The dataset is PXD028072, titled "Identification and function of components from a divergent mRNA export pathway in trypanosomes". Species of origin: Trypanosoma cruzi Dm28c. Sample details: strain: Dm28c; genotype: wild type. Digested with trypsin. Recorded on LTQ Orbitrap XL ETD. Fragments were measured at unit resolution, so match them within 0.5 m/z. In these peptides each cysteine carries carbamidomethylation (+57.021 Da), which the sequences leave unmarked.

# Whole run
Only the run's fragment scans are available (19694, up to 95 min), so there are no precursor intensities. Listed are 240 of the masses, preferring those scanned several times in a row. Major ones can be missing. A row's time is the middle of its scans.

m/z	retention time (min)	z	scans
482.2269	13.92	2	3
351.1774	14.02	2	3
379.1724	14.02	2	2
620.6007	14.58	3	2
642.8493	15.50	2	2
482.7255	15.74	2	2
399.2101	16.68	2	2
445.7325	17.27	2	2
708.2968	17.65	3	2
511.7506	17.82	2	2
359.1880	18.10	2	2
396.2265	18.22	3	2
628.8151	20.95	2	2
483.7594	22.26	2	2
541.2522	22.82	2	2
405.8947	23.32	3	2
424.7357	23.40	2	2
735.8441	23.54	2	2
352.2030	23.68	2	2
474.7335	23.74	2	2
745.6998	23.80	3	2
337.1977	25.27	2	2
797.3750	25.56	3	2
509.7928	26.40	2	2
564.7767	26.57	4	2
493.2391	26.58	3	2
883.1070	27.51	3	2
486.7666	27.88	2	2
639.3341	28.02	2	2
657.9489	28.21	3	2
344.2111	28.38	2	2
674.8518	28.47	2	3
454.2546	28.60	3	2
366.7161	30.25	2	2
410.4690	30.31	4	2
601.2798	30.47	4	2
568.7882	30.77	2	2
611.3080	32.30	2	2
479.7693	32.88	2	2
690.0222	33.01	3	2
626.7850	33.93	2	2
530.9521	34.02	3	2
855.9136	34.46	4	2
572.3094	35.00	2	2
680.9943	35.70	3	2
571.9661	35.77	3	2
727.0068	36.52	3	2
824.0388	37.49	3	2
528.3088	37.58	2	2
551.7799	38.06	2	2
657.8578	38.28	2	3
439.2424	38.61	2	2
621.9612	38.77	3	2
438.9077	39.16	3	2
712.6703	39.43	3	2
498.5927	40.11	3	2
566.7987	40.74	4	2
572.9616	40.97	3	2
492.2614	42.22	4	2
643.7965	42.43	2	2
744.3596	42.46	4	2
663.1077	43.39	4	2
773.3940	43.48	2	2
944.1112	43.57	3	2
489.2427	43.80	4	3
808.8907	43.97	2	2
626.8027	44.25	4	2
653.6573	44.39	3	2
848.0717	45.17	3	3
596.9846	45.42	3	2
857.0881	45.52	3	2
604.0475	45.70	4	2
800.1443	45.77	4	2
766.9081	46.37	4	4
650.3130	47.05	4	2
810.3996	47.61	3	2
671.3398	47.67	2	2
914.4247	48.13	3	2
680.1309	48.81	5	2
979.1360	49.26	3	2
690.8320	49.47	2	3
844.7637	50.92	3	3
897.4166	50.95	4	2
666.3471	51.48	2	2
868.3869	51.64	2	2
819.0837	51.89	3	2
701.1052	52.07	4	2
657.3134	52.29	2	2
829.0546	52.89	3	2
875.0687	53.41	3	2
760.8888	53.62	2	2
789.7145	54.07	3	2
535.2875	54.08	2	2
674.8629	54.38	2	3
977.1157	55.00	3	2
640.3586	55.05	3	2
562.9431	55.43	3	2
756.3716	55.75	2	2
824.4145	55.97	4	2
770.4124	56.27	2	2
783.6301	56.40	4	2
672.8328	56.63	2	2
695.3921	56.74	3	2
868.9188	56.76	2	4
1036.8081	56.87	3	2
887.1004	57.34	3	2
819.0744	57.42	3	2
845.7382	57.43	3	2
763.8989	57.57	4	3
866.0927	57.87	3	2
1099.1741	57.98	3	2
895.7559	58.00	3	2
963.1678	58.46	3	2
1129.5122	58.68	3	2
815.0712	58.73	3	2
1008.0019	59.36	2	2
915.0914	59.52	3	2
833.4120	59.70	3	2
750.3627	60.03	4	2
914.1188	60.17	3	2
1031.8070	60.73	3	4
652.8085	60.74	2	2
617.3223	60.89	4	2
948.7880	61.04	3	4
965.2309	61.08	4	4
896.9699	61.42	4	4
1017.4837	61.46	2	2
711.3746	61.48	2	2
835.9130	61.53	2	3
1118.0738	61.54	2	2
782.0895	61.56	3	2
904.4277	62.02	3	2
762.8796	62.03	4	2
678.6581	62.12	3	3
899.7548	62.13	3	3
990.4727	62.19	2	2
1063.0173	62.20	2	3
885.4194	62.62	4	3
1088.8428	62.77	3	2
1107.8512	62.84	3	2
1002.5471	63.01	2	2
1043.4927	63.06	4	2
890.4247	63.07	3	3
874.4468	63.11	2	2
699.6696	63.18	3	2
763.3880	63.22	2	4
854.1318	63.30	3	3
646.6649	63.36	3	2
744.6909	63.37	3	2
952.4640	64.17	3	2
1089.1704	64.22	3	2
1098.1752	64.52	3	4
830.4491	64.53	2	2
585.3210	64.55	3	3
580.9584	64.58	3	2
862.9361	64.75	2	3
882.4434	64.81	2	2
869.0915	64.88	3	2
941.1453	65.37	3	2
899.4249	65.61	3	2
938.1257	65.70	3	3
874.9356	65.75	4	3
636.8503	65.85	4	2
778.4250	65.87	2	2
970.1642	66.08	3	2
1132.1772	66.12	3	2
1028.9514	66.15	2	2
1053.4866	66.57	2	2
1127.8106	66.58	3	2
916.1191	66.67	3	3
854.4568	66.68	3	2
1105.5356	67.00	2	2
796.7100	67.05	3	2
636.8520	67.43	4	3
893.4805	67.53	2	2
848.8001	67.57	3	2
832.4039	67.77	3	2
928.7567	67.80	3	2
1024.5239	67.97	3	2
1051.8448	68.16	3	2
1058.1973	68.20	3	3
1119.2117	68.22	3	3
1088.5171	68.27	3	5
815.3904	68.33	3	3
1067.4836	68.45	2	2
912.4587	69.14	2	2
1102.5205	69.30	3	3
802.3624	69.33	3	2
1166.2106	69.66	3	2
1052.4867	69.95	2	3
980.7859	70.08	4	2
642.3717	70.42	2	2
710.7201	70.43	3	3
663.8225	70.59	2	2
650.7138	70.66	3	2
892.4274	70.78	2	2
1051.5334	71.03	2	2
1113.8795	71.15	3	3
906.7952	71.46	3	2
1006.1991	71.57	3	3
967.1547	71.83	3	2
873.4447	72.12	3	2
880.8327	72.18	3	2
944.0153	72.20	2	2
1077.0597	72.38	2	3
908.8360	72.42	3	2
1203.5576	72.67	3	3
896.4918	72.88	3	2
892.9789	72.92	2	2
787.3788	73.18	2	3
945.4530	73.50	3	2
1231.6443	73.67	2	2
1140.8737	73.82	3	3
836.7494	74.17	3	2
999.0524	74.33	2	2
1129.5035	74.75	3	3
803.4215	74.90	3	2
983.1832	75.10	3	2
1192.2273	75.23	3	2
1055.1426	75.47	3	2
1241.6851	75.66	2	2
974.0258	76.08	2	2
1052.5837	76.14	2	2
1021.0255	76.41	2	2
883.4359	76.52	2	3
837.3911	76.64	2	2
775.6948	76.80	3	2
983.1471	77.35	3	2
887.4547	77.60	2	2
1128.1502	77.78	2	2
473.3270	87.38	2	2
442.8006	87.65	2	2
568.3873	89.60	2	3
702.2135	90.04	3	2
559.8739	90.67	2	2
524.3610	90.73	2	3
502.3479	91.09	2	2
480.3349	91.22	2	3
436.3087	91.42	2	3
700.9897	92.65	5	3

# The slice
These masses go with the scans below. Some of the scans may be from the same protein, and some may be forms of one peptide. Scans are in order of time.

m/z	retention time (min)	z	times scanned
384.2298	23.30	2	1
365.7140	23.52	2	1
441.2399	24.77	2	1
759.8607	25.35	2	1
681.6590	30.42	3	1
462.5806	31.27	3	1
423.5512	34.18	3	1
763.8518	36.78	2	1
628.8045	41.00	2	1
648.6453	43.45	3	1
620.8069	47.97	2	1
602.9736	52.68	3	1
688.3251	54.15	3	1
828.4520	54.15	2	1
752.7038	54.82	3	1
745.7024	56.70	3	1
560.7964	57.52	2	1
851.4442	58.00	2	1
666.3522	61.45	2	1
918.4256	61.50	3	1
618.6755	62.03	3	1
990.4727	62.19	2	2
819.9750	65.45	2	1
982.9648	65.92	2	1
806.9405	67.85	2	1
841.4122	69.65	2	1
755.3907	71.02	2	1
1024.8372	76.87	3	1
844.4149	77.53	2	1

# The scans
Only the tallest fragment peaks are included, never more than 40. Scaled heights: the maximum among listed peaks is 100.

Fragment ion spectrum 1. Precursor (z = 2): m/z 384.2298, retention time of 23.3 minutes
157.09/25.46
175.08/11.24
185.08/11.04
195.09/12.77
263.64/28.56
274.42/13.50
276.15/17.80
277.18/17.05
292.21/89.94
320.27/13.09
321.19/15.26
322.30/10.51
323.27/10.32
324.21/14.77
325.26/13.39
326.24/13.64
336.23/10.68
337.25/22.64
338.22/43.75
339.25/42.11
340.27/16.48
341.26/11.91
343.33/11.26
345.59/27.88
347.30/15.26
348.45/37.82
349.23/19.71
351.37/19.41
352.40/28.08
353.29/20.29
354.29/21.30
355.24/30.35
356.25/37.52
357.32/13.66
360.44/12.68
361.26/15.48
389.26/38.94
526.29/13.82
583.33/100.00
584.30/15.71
Sequence: AIGHITR, 0.95
Source protein: Thioredoxin-like fold domain-containing protein (TCDM_13866, V5BK31)
Matched peaks: 157.09 is a2 or y1-H2O; 175.08 is y1; 185.08 is b2; 276.15 is y2; 292.21 is y5++; 361.26 is b4-H2O; 389.26 is y3; 526.29 is y4; 583.33 is y5; 584.30 is y5 isotope

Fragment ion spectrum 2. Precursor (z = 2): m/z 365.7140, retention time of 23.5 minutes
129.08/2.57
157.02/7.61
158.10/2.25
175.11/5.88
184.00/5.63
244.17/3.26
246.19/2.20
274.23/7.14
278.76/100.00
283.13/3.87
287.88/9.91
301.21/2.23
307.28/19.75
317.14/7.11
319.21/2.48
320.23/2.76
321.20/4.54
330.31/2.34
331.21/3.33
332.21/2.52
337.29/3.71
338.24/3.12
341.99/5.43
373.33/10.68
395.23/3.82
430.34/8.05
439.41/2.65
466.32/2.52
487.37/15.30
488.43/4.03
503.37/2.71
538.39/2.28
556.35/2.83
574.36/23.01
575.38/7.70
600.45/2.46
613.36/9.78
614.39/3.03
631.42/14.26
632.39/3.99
Sequence: VGSGGVVR, 0.99
Source protein: 40S ribosomal protein S5 (TCDM_14216, V5BRX6)
Matched peaks: 129.08 is a2; 175.11 is y1; 244.17 is b3; 274.23 is y2; 278.76 is y6-H2O++; 283.13 is b4-H2O; 287.88 is y6++; 301.21 is b4; 307.28 is y7-H2O++; 373.33 is y3; 430.34 is y4; 487.37 is y5; 488.43 is y5 isotope; 538.39 is b7-H2O; 574.36 is y6; 575.38 is y6 isotope; 613.36 is y7-H2O; 631.42 is y7; 632.39 is y7 isotope

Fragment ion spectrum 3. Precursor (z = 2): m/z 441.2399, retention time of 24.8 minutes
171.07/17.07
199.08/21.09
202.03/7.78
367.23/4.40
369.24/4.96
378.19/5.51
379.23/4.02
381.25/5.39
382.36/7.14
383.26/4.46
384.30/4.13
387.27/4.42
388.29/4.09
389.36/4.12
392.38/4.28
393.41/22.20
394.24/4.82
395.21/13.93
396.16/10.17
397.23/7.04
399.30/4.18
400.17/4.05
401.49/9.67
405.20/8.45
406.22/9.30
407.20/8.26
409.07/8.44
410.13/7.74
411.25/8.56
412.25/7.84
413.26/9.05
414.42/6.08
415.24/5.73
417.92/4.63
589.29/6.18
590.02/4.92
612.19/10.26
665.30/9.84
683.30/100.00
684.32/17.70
Sequence: VVATNYSK, 0.90
Source protein: Translation initiation factor (TCDM_05157, V5AZD7)
Matched peaks: 171.07 is a2; 199.08 is b2; 612.19 is y5; 665.30 is y6-H2O; 683.30 is y6; 684.32 is y6 isotope

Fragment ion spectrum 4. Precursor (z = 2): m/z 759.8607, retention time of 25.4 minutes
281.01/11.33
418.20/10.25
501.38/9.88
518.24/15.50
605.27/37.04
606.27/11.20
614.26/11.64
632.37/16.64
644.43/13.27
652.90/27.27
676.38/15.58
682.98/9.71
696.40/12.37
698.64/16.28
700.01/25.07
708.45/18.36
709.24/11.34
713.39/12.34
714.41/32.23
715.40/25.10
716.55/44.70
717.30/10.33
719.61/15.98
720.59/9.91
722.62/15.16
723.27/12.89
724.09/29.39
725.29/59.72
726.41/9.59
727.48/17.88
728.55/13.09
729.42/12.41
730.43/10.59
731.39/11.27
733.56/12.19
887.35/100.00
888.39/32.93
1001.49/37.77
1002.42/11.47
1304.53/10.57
Sequence: TISSENPNASTNQR, 0.99
Source protein: Heat shock protein DNAJ (TCDM_01954, V5BN28)
Matched peaks: 518.24 is y4 or b5; 605.27 is y5; 606.27 is y5 isotope; 614.26 is b6-H2O; 632.37 is b6; 652.90 is y12++; 676.38 is y6; 887.35 is y8; 888.39 is y8 isotope; 1001.49 is y9; 1002.42 is y9 isotope; 1304.53 is y12

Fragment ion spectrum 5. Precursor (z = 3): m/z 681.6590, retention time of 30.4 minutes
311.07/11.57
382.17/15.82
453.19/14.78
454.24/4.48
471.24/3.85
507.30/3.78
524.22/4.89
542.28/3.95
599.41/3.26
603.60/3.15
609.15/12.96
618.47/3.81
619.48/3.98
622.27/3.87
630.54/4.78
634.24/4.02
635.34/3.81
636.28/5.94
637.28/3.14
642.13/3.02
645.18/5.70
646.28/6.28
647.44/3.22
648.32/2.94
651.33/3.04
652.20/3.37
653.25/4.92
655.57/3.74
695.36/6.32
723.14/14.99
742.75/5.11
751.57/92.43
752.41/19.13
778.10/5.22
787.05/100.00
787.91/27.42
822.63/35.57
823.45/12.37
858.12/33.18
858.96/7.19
Sequence: EAQAAAGSNGDDEVKQEVPK, 0.90
Source protein: Nucleolar protein 56 (TCDM_07668, V5AU06)
Matched peaks: 311.07 is b3-H2O; 382.17 is b4-H2O; 453.19 is b5-H2O or y12+++; 471.24 is b5; 524.22 is b6-H2O; 542.28 is b6; 599.41 is b7; 609.15 is b13++ or y18-H2O+++; 622.27 is y11++; 723.14 is y13++; 751.57 is y14++; 787.05 is y15++; 822.63 is y16++; 858.12 is y17++

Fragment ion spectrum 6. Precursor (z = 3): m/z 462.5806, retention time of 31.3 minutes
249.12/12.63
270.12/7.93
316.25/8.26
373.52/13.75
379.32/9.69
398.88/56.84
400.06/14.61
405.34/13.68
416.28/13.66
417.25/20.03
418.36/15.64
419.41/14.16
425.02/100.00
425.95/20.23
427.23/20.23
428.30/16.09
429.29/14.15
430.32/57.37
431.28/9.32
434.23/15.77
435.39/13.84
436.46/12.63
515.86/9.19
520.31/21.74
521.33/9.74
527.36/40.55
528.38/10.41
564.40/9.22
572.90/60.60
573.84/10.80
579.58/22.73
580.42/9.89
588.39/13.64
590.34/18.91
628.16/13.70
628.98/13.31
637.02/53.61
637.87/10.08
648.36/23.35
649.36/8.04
Sequence: LPQNHPGDPIAAR, 0.90
Source protein: Uncharacterized protein (TCDM_06747, V5BBE5)
Matched peaks: 398.88 is y8++; 425.02 is y12+++; 430.32 is y4; 431.28 is y4 isotope; 527.36 is y5; 528.38 is y5 isotope; 588.39 is y11++; 590.34 is b5; 637.02 is y12++

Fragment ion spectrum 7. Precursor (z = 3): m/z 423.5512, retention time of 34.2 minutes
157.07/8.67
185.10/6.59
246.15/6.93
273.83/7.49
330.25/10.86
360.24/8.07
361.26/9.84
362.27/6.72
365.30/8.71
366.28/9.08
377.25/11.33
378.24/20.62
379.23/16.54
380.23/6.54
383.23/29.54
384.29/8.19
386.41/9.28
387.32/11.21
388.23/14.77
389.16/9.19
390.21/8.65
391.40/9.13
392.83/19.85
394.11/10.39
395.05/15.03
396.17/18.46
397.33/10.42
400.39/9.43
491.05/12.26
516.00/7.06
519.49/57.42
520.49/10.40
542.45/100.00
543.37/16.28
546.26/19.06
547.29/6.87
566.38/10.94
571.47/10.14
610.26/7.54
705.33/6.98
Sequence: HTIEELYHAR, 0.99
Source protein: Uncharacterized protein (TCDM_06747, V5BBE5)
Matched peaks: 157.07 is y1-H2O; 246.15 is y2; 273.83 is y4++; 330.25 is y5++; 365.30 is y3-H2O; 383.23 is y3; 384.29 is y3 isotope; 395.05 is y6++; 516.00 is y8++; 546.26 is y4; 547.29 is y4 isotope; 566.38 is y9++; 610.26 is b5; 705.33 is b6-H2O

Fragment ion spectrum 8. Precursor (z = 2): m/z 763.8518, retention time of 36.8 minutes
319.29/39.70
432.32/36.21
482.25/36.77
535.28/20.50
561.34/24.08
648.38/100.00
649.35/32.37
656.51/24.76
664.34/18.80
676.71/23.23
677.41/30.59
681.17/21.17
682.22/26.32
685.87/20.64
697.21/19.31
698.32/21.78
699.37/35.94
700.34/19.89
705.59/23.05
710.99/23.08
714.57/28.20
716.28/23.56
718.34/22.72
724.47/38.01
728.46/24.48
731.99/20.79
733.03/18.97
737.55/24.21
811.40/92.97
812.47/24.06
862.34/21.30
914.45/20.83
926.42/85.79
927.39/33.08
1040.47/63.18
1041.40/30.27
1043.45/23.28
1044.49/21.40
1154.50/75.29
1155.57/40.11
Sequence: VGSENNDYSELATK, 0.99
Source protein: GOLD domain-containing protein (ECC02_008416, A0A7J6XWU6)
Matched peaks: 319.29 is y3; 432.32 is y4; 561.34 is y5; 648.38 is y6; 649.35 is y6 isotope; 685.87 is y12++; 698.32 is b7-H2O; 714.57 is y13++; 716.28 is b7; 811.40 is y7; 812.47 is y7 isotope; 862.34 is b8-NH3; 926.42 is y8; 927.39 is y8 isotope; 1040.47 is y9; 1041.40 is y9 isotope; 1154.50 is y10; 1155.57 is y10 isotope

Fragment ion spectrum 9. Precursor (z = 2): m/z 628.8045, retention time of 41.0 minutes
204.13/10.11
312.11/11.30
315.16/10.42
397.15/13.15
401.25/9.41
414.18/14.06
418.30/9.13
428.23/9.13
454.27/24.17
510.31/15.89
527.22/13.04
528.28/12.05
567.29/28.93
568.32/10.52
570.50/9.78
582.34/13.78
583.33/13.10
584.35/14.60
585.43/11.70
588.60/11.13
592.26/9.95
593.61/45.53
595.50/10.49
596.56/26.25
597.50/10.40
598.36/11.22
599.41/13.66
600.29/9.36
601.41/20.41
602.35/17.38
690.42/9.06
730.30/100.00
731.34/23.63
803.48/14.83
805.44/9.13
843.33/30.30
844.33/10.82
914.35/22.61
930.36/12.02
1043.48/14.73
Sequence: VNEAIYLM(ox)CK, 0.99
Source protein: 40S ribosomal protein S5 (TCDM_14216, V5BRX6)
Matched peaks: 315.16 is a3; 397.15 is b4-NH3; 414.18 is b4; 454.27 is y3; 510.31 is b5-NH3; 527.22 is b5; 567.29 is y4; 568.32 is y4 isotope; 690.42 is b6; 730.30 is y5; 731.34 is y5 isotope; 803.48 is b7; 843.33 is y6; 844.33 is y6 isotope; 914.35 is y7; 1043.48 is y8

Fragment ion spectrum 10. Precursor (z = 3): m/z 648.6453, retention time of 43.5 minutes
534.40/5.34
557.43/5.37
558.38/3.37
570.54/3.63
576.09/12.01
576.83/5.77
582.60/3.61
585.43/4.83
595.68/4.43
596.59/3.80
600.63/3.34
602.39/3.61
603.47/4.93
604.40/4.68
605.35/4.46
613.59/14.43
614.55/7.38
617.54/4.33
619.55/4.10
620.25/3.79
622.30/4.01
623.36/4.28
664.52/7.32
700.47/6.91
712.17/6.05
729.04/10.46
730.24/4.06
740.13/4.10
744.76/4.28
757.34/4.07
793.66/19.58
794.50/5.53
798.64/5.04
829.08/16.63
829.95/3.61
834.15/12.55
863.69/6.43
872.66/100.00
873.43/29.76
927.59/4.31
Sequence: SLSAEETIVHEDVTEER, 0.95
Source protein: Translation initiation factor (TCDM_05157, V5AZD7)
Matched peaks: 576.09 is y15-H2O+++; 613.59 is y10++ or y16-H2O+++; 729.04 is y12++; 793.66 is y13++; 829.08 is y14++; 872.66 is y15++

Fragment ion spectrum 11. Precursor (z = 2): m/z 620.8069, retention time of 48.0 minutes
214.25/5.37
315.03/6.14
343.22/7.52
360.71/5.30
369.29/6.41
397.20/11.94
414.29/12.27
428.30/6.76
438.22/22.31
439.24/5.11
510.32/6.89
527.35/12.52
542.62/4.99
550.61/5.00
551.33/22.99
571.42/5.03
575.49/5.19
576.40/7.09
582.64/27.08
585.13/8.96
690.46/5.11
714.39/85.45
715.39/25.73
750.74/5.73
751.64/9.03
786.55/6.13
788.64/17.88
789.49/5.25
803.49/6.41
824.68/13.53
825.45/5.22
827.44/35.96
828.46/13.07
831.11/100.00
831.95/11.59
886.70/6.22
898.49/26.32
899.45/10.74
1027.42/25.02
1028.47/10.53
Relative to scan 9, the neutral mass is about 16.00 Da lighter. Shared peaks include that scan's b4, b5, b6 and b7. Shifted by that mass: that scan's y3 to 438.22, y4 to 551.33, y5 to 714.39, y6 to 827.44, y7 to 898.49.
Sequence: VNEAIYLMCK, 0.99
Source protein: 40S ribosomal protein S5 (TCDM_14216, V5BRX6)
Matched peaks: 214.25 is b2; 343.22 is b3; 397.20 is b4-NH3; 414.29 is b4; 438.22 is y3; 439.24 is y3 isotope; 510.32 is b5-NH3; 527.35 is b5; 551.33 is y4; 571.42 is y9++; 690.46 is b6; 714.39 is y5; 715.39 is y5 isotope; 786.55 is b7-NH3; 803.49 is b7; 827.44 is y6; 828.46 is y6 isotope; 898.49 is y7; 899.45 is y7 isotope; 1027.42 is y8; 1028.47 is y8 isotope

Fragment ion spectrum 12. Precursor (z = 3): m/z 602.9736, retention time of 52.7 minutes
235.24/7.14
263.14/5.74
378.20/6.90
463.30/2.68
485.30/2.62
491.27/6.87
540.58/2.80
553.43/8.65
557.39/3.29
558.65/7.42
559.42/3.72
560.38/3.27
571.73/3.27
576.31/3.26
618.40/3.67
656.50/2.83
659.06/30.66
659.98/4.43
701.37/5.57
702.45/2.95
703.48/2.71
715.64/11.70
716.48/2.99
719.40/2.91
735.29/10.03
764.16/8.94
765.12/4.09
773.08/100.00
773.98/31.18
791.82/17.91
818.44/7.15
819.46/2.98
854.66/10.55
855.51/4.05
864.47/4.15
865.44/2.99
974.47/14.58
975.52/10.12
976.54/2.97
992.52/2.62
Sequence: VYDIIPNKYDTFYR, 0.99
Source protein: NIPSNAP domain-containing protein (C4B63_40g19, A0A2V2V8R1)
Matched peaks: 235.24 is a2; 263.14 is b2; 378.20 is b3; 485.30 is y3; 491.27 is b4; 659.06 is y10++; 715.64 is y11++; 735.29 is b12++; 764.16 is y12-H2O++; 773.08 is y12++; 854.66 is y13++; 864.47 is y6; 974.47 is y7-H2O; 975.52 is y7-H2O isotope; 992.52 is y7

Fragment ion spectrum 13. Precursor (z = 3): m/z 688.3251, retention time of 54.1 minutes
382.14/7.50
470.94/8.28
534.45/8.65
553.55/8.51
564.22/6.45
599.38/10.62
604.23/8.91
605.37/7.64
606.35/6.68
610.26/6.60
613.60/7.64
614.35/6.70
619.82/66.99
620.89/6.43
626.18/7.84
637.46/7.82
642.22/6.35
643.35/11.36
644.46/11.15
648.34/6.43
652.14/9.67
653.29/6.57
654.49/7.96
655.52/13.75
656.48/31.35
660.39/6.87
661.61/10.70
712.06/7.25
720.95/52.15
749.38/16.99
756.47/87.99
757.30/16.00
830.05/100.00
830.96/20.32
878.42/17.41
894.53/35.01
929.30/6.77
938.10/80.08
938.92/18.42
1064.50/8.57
Sequence: TSSEFAENEQAFRPFFR, 0.99
Source protein: Heat shock protein DNAJ (TCDM_01954, V5BN28)
Matched peaks: 470.94 is y7++; 599.38 is y9++; 656.48 is y10++; 720.95 is y11++; 749.38 is b13++; 756.47 is y12++; 830.05 is y13++; 894.53 is y14++; 938.10 is y15++

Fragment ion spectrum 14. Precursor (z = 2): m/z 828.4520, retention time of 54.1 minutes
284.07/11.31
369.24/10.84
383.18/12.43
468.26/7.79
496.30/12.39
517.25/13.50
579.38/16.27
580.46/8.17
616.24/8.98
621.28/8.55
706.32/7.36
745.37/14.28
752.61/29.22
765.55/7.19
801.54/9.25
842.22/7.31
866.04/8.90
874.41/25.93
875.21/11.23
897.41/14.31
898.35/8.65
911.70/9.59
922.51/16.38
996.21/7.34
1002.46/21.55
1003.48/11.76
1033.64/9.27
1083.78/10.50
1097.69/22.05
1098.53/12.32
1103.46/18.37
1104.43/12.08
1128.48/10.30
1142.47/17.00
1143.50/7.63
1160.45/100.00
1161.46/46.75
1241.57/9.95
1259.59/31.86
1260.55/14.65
Sequence: ILGLVGTQEEVEAAAR, 0.99
Source protein: Electon transport protein SCO1/SCO2 (TCDM_07429, V5BA25)
Matched peaks: 284.07 is b3; 369.24 is a4; 468.26 is a5; 496.30 is b5; 517.25 is y5; 616.24 is y6; 621.28 is y12-H2O++; 706.32 is y14-H2O++; 745.37 is y7; 765.55 is b8-NH3; 874.41 is y8; 875.21 is y8 isotope; 1002.46 is y9; 1003.48 is y9 isotope; 1103.46 is y10; 1104.43 is y10 isotope; 1142.47 is y11-H2O; 1160.45 is y11; 1161.46 is y11 isotope; 1241.57 is y12-H2O; 1259.59 is y12; 1260.55 is y12 isotope

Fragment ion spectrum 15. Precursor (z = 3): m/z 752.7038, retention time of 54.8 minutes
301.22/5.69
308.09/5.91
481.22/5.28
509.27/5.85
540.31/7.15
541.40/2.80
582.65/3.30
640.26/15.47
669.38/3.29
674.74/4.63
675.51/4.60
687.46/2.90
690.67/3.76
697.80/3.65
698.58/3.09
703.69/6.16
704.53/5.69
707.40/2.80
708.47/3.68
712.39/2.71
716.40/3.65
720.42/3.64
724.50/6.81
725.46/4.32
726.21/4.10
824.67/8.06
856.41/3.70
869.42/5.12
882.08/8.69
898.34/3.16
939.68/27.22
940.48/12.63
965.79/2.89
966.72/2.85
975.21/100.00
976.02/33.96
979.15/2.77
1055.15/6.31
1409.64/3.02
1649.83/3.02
Sequence: FCADDSLVAISHASLEPAAPGK, 0.99
Source protein: Translation initiation factor (TCDM_05157, V5AZD7)
Matched peaks: 301.22 is y3; 308.09 is b2; 540.31 is y6; 541.40 is y6 isotope; 669.38 is y7; 674.74 is y14++; 703.69 is y21+++; 724.50 is y15++; 824.67 is y17++; 869.42 is y9; 882.08 is y18++; 939.68 is y19++; 940.48 is y10; 975.21 is y20++; 1055.15 is y21++

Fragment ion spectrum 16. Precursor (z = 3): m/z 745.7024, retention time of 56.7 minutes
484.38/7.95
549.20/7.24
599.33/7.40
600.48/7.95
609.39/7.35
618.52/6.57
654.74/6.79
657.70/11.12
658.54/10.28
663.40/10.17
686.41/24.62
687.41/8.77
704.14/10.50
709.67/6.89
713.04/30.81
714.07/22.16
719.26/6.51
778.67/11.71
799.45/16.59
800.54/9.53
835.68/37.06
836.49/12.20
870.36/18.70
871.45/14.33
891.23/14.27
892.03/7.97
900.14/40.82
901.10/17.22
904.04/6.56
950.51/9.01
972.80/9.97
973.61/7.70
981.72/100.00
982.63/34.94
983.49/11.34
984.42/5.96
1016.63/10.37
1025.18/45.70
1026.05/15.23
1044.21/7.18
Sequence: WSYENLQTTEIALSDHISK, 0.99
Source protein: 40S ribosomal protein S5 (TCDM_14216, V5BRX6)
Matched peaks: 484.38 is y4; 599.33 is y5; 600.48 is y16+++; 654.74 is y17+++; 657.70 is y12++; 686.41 is y6; 687.41 is y6 isotope; 713.04 is y13-H2O++; 778.67 is y14++; 799.45 is y7; 800.54 is y7 isotope; 835.68 is y15++; 870.36 is y8; 900.14 is y16++; 981.72 is y17++; 1025.18 is y18++

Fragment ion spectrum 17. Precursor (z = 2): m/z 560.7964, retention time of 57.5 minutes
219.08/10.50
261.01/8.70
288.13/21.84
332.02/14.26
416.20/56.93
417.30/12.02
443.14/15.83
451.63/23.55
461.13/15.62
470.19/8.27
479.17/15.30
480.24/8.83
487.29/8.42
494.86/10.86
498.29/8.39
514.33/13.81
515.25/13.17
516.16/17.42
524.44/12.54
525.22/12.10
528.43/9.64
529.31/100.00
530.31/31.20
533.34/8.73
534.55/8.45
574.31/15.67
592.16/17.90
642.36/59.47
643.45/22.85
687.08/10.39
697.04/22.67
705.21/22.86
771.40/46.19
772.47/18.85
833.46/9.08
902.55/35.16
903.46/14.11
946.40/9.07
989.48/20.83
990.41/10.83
Sequence: MSMELLQLR, 0.99
Source protein: NIPSNAP domain-containing protein (C4B63_40g19, A0A2V2V8R1)
Matched peaks: 219.08 is b2; 288.13 is y2; 332.02 is b3-H2O; 416.20 is y3; 417.30 is y3 isotope; 451.63 is y7++; 461.13 is b4-H2O; 479.17 is b4; 529.31 is y4; 530.31 is y4 isotope; 592.16 is b5; 642.36 is y5; 643.45 is y5 isotope; 705.21 is b6; 771.40 is y6; 772.47 is y6 isotope; 833.46 is b7; 902.55 is y7; 903.46 is y7 isotope; 946.40 is b8; 989.48 is y8; 990.41 is y8 isotope

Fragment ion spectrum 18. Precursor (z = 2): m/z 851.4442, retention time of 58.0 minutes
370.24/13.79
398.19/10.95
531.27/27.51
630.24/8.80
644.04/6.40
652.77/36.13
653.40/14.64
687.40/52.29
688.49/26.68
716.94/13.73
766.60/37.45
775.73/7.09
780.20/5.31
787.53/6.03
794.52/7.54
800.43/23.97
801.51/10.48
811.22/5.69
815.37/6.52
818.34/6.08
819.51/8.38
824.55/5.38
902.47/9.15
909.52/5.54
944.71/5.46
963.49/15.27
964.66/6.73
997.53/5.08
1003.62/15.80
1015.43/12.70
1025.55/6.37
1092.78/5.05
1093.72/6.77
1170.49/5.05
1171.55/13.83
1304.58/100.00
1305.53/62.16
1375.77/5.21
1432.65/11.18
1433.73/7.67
Sequence: GIVGAPDEYLGVENLR, 0.99
Source protein: Acetyl-CoA carboxylase (TCDM_08578, V5BGP0)
Matched peaks: 370.24 is a5; 398.19 is b5; 531.27 is y4; 630.24 is y5; 652.77 is y11++; 687.40 is y6; 716.94 is y13++; 766.60 is y14++; 800.43 is y7; 801.51 is y7 isotope; 902.47 is b9; 963.49 is y8; 964.66 is y8 isotope; 997.53 is b10-H2O; 1015.43 is b10; 1171.55 is b12; 1304.58 is y11; 1305.53 is y11 isotope; 1375.77 is y12; 1432.65 is y13; 1433.73 is y13 isotope

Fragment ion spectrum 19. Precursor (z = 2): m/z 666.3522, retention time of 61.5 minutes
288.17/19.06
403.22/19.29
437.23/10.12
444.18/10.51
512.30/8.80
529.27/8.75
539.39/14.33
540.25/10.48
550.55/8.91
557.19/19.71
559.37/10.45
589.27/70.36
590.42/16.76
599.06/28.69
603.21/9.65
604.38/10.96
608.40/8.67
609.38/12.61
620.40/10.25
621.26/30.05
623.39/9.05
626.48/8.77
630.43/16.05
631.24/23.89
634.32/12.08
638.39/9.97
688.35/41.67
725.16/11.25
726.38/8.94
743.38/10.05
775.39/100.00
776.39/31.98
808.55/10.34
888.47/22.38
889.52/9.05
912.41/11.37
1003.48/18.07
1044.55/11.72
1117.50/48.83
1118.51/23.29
Sequence: TLNDLSVWDIR, 0.99
Source protein: Translation initiation factor (TCDM_05157, V5AZD7)
Matched peaks: 288.17 is y2; 403.22 is y3; 444.18 is b4; 529.27 is a5; 557.19 is b5; 559.37 is y9++; 589.27 is y4; 590.42 is y4 isotope; 688.35 is y5; 743.38 is b7; 775.39 is y6; 776.39 is y6 isotope; 888.47 is y7; 889.52 is y7 isotope; 912.41 is b8-NH3; 1003.48 is y8; 1044.55 is b9; 1117.50 is y9; 1118.51 is y9 isotope

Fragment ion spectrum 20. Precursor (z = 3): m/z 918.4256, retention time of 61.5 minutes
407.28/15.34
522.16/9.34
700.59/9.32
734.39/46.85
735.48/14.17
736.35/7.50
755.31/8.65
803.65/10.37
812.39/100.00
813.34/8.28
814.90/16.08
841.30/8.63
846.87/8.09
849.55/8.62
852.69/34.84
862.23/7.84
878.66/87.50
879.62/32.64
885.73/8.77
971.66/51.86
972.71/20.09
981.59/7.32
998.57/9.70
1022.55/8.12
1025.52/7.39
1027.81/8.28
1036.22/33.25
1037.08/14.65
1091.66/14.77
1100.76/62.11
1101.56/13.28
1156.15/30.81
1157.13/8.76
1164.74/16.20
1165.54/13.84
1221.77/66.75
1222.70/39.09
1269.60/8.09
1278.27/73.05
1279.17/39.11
Sequence: VVINQEEWPEEFKEFDPDDPYK, 0.99
Source protein: Uncharacterized protein (Tc00.1047053507053.40, Q4DTK1)
Matched peaks: 407.28 is y3; 522.16 is y4; 734.39 is y6; 735.48 is y6 isotope; 812.39 is b7; 813.34 is b7 isotope; 814.90 is b13++ or y19+++; 849.55 is y7; 852.69 is y20+++; 878.66 is y14++; 885.73 is y21+++; 971.66 is y15++; 981.59 is b8-NH3; 998.57 is b8; 1036.22 is y16++; 1091.66 is y17-H2O++; 1100.76 is y17++; 1164.74 is y18++; 1221.77 is y19++; 1278.27 is y20++

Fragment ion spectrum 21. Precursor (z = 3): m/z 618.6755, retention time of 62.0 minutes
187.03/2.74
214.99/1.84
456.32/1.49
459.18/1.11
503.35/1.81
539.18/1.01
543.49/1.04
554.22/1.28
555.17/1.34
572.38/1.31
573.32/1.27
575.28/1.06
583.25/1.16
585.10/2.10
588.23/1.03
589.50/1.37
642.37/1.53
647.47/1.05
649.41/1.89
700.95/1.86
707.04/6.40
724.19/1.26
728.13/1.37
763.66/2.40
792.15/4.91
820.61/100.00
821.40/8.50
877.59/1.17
Sequence: TLGGLDLVDAEKWPIAR, 0.99
Source protein: Translation initiation factor (TCDM_05157, V5AZD7)
Matched peaks: 187.03 is a2; 585.10 is y16+++; 707.04 is y12++; 763.66 is y13++; 792.15 is y14++; 820.61 is y15++

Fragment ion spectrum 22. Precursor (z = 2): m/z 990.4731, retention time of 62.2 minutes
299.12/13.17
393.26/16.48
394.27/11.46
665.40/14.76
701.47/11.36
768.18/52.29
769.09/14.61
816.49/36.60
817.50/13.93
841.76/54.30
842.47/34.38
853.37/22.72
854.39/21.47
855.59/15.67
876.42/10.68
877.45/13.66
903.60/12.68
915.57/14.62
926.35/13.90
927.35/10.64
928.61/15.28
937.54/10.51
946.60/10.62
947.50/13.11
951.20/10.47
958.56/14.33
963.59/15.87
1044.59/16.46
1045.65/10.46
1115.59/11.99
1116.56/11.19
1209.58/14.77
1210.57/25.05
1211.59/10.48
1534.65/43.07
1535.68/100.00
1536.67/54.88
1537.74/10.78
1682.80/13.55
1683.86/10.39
Sequence: NLAFPDINELGMSSESQK, 0.90
Source protein: Thioredoxin-like fold domain-containing protein (TCDM_13866, V5BK31)
Matched peaks: 299.12 is b3; 665.40 is y6; 768.18 is y14++; 841.76 is y15++; 853.37 is y8; 1209.58 is y11; 1534.65 is y14

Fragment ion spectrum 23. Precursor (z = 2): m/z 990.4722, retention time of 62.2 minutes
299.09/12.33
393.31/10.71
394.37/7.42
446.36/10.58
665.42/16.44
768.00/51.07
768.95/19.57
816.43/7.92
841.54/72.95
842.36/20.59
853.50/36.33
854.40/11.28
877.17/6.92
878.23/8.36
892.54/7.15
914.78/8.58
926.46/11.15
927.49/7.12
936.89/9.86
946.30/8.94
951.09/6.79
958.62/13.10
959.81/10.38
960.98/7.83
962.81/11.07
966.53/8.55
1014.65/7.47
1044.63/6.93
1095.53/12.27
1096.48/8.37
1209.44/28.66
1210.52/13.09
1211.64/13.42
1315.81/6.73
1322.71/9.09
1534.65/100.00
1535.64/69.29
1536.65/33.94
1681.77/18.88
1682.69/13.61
Same precursor as scan 22 and at about the same time. Recurring here: scan 22's b3, y6, y8, y11, y14, y14++ and y15++.
Sequence: NLAFPDINELGMSSESQK, 0.99
Source protein: Thioredoxin-like fold domain-containing protein (TCDM_13866, V5BK31)
Matched peaks: 299.09 is b3; 446.36 is b4; 665.42 is y6; 768.00 is y14++; 841.54 is y15++; 853.50 is y8; 854.40 is y8 isotope; 877.17 is y16++; 966.53 is y9; 1014.65 is b9; 1095.53 is y10; 1096.48 is y10 isotope; 1209.44 is y11; 1210.52 is y11 isotope; 1315.81 is b12; 1322.71 is y12; 1534.65 is y14; 1535.64 is y14 isotope; 1681.77 is y15; 1682.69 is y15 isotope

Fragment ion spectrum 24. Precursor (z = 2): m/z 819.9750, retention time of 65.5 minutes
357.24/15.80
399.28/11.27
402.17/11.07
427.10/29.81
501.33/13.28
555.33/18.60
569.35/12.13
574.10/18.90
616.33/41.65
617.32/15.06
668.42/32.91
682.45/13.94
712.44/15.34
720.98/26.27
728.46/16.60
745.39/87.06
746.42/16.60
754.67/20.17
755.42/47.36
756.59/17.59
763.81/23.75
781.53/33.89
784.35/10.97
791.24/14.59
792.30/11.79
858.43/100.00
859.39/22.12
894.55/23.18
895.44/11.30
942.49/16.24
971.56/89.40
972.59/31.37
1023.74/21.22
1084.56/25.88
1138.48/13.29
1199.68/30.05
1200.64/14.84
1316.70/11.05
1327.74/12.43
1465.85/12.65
Sequence: VVIQDIILEDNLVR, 0.99
Source protein: Translation initiation factor (TCDM_05157, V5AZD7)
Matched peaks: 501.33 is y4; 555.33 is b5; 616.33 is y5; 617.32 is y5 isotope; 668.42 is b6; 720.98 is y12++; 728.46 is y6-NH3; 745.39 is y6; 746.42 is y6 isotope; 781.53 is b7; 858.43 is y7; 859.39 is y7 isotope; 894.55 is b8; 895.44 is b8 isotope; 971.56 is y8; 972.59 is y8 isotope; 1023.74 is b9; 1084.56 is y9; 1199.68 is y10; 1200.64 is y10 isotope; 1327.74 is y11

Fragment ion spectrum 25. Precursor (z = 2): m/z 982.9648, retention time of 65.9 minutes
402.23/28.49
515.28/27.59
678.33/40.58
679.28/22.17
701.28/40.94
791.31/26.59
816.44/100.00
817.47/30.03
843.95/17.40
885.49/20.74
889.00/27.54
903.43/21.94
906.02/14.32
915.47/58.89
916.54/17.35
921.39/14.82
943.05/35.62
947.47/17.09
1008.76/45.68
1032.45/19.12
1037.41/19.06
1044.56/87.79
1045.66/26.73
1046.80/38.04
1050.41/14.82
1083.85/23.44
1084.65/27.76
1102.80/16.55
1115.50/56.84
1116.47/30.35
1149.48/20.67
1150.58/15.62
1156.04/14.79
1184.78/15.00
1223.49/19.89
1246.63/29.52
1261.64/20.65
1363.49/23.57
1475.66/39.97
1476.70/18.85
Sequence: AVTSMGGDMAEVDWLNIR, 0.99
Source protein: Nucleolar protein 56 (TCDM_07668, V5AU06)
Matched peaks: 402.23 is y3; 515.28 is y4; 701.28 is b8-H2O or y5; 816.44 is y6; 817.47 is y6 isotope; 889.00 is y16-H2O++; 903.43 is b10-H2O; 915.47 is y7; 916.54 is y7 isotope; 921.39 is b10; 947.47 is y17++; 1032.45 is b11-H2O; 1044.56 is y8; 1045.66 is y8 isotope; 1050.41 is b11; 1115.50 is y9; 1116.47 is y9 isotope; 1149.48 is b12; 1150.58 is b12 isotope; 1246.63 is y10; 1475.66 is y13; 1476.70 is y13 isotope

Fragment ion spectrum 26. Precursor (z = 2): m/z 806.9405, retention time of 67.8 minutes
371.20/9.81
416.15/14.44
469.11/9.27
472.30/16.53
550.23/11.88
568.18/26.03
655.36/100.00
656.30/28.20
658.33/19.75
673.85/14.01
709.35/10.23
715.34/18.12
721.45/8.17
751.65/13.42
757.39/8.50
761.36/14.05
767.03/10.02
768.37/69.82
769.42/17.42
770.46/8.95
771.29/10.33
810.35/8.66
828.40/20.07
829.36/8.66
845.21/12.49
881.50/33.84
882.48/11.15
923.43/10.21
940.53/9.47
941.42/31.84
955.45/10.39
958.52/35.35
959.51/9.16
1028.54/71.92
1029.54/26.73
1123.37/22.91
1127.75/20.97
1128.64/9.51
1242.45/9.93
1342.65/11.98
Sequence: GNVGSAVFLLPTFYK, 0.99
Source protein: Amino acid transporter (TCDM_04253, V5BHF0)
Matched peaks: 469.11 is b6-NH3; 568.18 is b7-NH3; 655.36 is y5; 656.30 is y5 isotope; 715.34 is b8-NH3; 721.45 is y13++; 768.37 is y6; 769.42 is y6 isotope; 828.40 is b9-NH3; 829.36 is b9-NH3 isotope; 881.50 is y7; 882.48 is y7 isotope; 940.53 is b10-H2O; 941.42 is b10-NH3; 958.52 is b10; 959.51 is b10 isotope; 1028.54 is y8; 1029.54 is y8 isotope; 1127.75 is y9; 1128.64 is y9 isotope; 1342.65 is y12

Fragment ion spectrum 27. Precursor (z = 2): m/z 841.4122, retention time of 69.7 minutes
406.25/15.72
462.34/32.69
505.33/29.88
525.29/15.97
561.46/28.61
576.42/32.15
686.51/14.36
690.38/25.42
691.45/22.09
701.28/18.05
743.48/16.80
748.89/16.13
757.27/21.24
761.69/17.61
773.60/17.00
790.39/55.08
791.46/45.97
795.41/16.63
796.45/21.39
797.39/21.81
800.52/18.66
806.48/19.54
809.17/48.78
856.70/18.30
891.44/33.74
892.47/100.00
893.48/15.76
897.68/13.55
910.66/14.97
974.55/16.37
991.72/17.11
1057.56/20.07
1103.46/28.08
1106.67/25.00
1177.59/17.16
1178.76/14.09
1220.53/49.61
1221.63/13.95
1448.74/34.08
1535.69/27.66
Sequence: (ac)-SFEVADVTTEVDLSK, 0.99
Source protein: Uncharacterized protein (TCDM_06747, V5BBE5)
Matched peaks: 406.25 is b3; 462.34 is y4; 505.33 is b4; 561.46 is y5; 576.42 is b5; 690.38 is y6; 790.39 is b7; 791.46 is y7; 891.44 is b8; 892.47 is y8; 893.48 is y8 isotope; 974.55 is y9-NH3 or b9-H2O; 991.72 is y9; 1103.46 is b10-H2O; 1106.67 is y10; 1177.59 is y11; 1178.76 is y11 isotope; 1220.53 is b11; 1221.63 is b11 isotope; 1448.74 is b13; 1535.69 is b14

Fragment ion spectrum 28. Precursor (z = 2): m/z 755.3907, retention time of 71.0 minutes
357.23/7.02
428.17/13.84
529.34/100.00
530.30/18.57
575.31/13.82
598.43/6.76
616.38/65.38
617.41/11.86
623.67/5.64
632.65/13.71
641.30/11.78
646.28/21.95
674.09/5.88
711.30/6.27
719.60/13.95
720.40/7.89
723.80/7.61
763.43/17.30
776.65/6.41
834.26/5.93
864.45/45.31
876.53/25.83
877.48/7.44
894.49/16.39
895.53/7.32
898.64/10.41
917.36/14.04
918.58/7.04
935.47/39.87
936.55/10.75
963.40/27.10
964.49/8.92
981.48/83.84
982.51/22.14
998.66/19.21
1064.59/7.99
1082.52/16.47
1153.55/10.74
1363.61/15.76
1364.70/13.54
Sequence: DLQAFATFSPWVK, 0.99
Source protein: Nucleolar protein 56 (TCDM_07668, V5AU06)
Matched peaks: 357.23 is b3; 428.17 is b4; 529.34 is y4; 530.30 is y4 isotope; 575.31 is b5; 598.43 is y5-H2O; 616.38 is y5; 617.41 is y5 isotope; 641.30 is y11++; 646.28 is b6; 763.43 is y6; 864.45 is y7; 876.53 is b8-H2O; 894.49 is b8; 895.53 is b8 isotope; 935.47 is y8; 936.55 is y8 isotope; 963.40 is b9-H2O; 964.49 is b9-H2O isotope; 981.48 is b9; 982.51 is b9 isotope; 1064.59 is y9-H2O; 1082.52 is y9; 1153.55 is y10; 1363.61 is b12; 1364.70 is b12 isotope

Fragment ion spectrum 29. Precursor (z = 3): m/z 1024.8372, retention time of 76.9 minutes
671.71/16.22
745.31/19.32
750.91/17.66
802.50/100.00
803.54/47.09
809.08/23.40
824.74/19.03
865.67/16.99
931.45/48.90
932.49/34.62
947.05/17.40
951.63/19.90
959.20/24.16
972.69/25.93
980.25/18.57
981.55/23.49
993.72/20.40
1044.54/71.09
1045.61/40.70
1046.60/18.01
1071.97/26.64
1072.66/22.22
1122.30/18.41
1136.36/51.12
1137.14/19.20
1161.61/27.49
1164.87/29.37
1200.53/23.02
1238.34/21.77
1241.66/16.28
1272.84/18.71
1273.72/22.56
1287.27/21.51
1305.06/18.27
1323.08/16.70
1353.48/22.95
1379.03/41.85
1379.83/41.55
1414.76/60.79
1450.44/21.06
Sequence: STLEERDAEEVTQQIADILEGDEALAAR, 0.90
Source protein: Nucleolar protein 56 (TCDM_07668, V5AU06)
Matched peaks: 745.31 is y7; 802.50 is y8; 803.54 is y8 isotope; 809.08 is b14++; 865.67 is b15++; 931.45 is y9; 932.49 is y9 isotope; 1044.54 is y10; 1045.61 is y10 isotope; 1071.97 is b19++; 1136.36 is b20++; 1164.87 is b21++; 1241.66 is b11-H2O; 1272.84 is y12; 1379.03 is b25++

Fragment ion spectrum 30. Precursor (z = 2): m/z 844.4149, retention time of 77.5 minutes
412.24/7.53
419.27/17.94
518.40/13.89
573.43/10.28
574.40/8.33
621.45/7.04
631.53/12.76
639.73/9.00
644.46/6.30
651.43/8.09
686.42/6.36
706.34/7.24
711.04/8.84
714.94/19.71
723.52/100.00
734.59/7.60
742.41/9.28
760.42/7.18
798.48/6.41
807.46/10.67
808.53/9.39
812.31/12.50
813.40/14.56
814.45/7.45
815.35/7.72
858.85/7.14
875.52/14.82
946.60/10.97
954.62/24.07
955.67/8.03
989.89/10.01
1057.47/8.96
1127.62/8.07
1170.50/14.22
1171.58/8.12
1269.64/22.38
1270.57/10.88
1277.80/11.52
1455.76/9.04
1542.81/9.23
Sequence: (fo)-TLPECLADEIVNASK, 0.80 / T(fo)LPECLADEIVNASK, 0.05
Source protein: 40S ribosomal protein S5 (TCDM_14216, V5BRX6)
Matched peaks for the leading candidate: 419.27 is y4; 518.40 is y5; 631.53 is y6; 723.52 is y13++; 742.41 is b6; 760.42 is y7; 813.40 is b7; 814.45 is b7 isotope; 875.52 is y8; 946.60 is y9; 1057.47 is b9; 1170.50 is b10; 1171.58 is b10 isotope; 1269.64 is b11; 1270.57 is b11 isotope

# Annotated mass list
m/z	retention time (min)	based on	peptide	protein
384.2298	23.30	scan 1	AIGHITR	Thioredoxin-like fold domain-containing protein (V5BK31)
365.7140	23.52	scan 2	VGSGGVVR	40S ribosomal protein S5 (V5BRX6)
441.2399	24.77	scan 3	VVATNYSK	Translation initiation factor (V5AZD7)
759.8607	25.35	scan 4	TISSENPNASTNQR	Heat shock protein DNAJ (V5BN28)
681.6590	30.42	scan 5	EAQAAAGSNGDDEVKQEVPK	Nucleolar protein 56 (V5AU06)
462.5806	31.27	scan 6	LPQNHPGDPIAAR	Uncharacterized protein (V5BBE5)
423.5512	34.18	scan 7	HTIEELYHAR	Uncharacterized protein (V5BBE5)
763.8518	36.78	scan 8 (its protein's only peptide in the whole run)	VGSENNDYSELATK	GOLD domain-containing protein (A0A7J6XWU6) (rests on one peptide)
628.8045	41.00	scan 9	VNEAIYLM(ox)CK	40S ribosomal protein S5 (V5BRX6)
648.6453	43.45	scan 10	SLSAEETIVHEDVTEER	Translation initiation factor (V5AZD7)
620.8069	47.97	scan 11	VNEAIYLMCK	40S ribosomal protein S5 (V5BRX6)
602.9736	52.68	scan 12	VYDIIPNKYDTFYR	NIPSNAP domain-containing protein (A0A2V2V8R1)
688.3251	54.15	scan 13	TSSEFAENEQAFRPFFR	Heat shock protein DNAJ (V5BN28)
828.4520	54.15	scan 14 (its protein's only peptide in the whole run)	ILGLVGTQEEVEAAAR	Electon transport protein SCO1/SCO2 (V5BA25) (rests on one peptide)
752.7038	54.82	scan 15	FCADDSLVAISHASLEPAAPGK	Translation initiation factor (V5AZD7)
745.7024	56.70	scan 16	WSYENLQTTEIALSDHISK	40S ribosomal protein S5 (V5BRX6)
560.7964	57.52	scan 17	MSMELLQLR	NIPSNAP domain-containing protein (A0A2V2V8R1)
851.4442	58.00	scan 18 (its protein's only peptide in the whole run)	GIVGAPDEYLGVENLR	Acetyl-CoA carboxylase (V5BGP0) (rests on one peptide)
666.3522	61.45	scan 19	TLNDLSVWDIR	Translation initiation factor (V5AZD7)
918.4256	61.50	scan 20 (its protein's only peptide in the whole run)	VVINQEEWPEEFKEFDPDDPYK	Uncharacterized protein (Q4DTK1) (rests on one peptide)
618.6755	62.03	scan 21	TLGGLDLVDAEKWPIAR	Translation initiation factor (V5AZD7)
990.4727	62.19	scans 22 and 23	NLAFPDINELGMSSESQK	Thioredoxin-like fold domain-containing protein (V5BK31)
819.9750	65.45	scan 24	VVIQDIILEDNLVR	Translation initiation factor (V5AZD7)
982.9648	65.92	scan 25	AVTSMGGDMAEVDWLNIR	Nucleolar protein 56 (V5AU06)
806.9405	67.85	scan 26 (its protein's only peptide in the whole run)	GNVGSAVFLLPTFYK	Amino acid transporter (V5BHF0) (rests on one peptide)
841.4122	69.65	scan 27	(ac)-SFEVADVTTEVDLSK	Uncharacterized protein (V5BBE5)
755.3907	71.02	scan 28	DLQAFATFSPWVK	Nucleolar protein 56 (V5AU06)
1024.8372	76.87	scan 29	STLEERDAEEVTQQIADILEGDEALAAR	Nucleolar protein 56 (V5AU06)
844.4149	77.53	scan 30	(fo)-TLPECLADEIVNASK (site uncertain)	40S ribosomal protein S5 (V5BRX6)

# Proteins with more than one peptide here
- Scans 1, 22 and 23: 2 peptides of Thioredoxin-like fold domain-containing protein (TCDM_13866, V5BK31). These scans cover residues 155-161 and 295-312 of its 320 residues.
- Scans 2, 9, 11, 16 and 30: 4 peptides of 40S ribosomal protein S5 (TCDM_14216, V5BRX6). These scans cover residues 12-30, 114-121, 133-142 and 154-168 of its 190 residues.
- Scans 3, 10, 15, 19, 21 and 24: 6 peptides of Translation initiation factor (TCDM_05157, V5AZD7). These scans cover residues 251-261, 268-306, 363-376, 499-506 and 672-688 of its 696 residues.
- Scans 4 and 13: 2 peptides of Heat shock protein DNAJ (TCDM_01954, V5BN28). These scans cover residues 251-267 and 299-312 of its 409 residues.
- Scans 5, 25, 28 and 29: 4 peptides of Nucleolar protein 56 (TCDM_07668, V5AU06). These scans cover residues 36-48, 226-253, 258-275 and 452-471 of its 481 residues.
- Scans 6, 7 and 27: 3 peptides of Uncharacterized protein (TCDM_06747, V5BBE5). These scans cover residues 2-16, 132-141 and 785-797 of its 816 residues.
- Scans 12 and 17: 2 peptides of NIPSNAP domain-containing protein (C4B63_40g19, A0A2V2V8R1). These scans cover residues 21-43 of its 198 residues.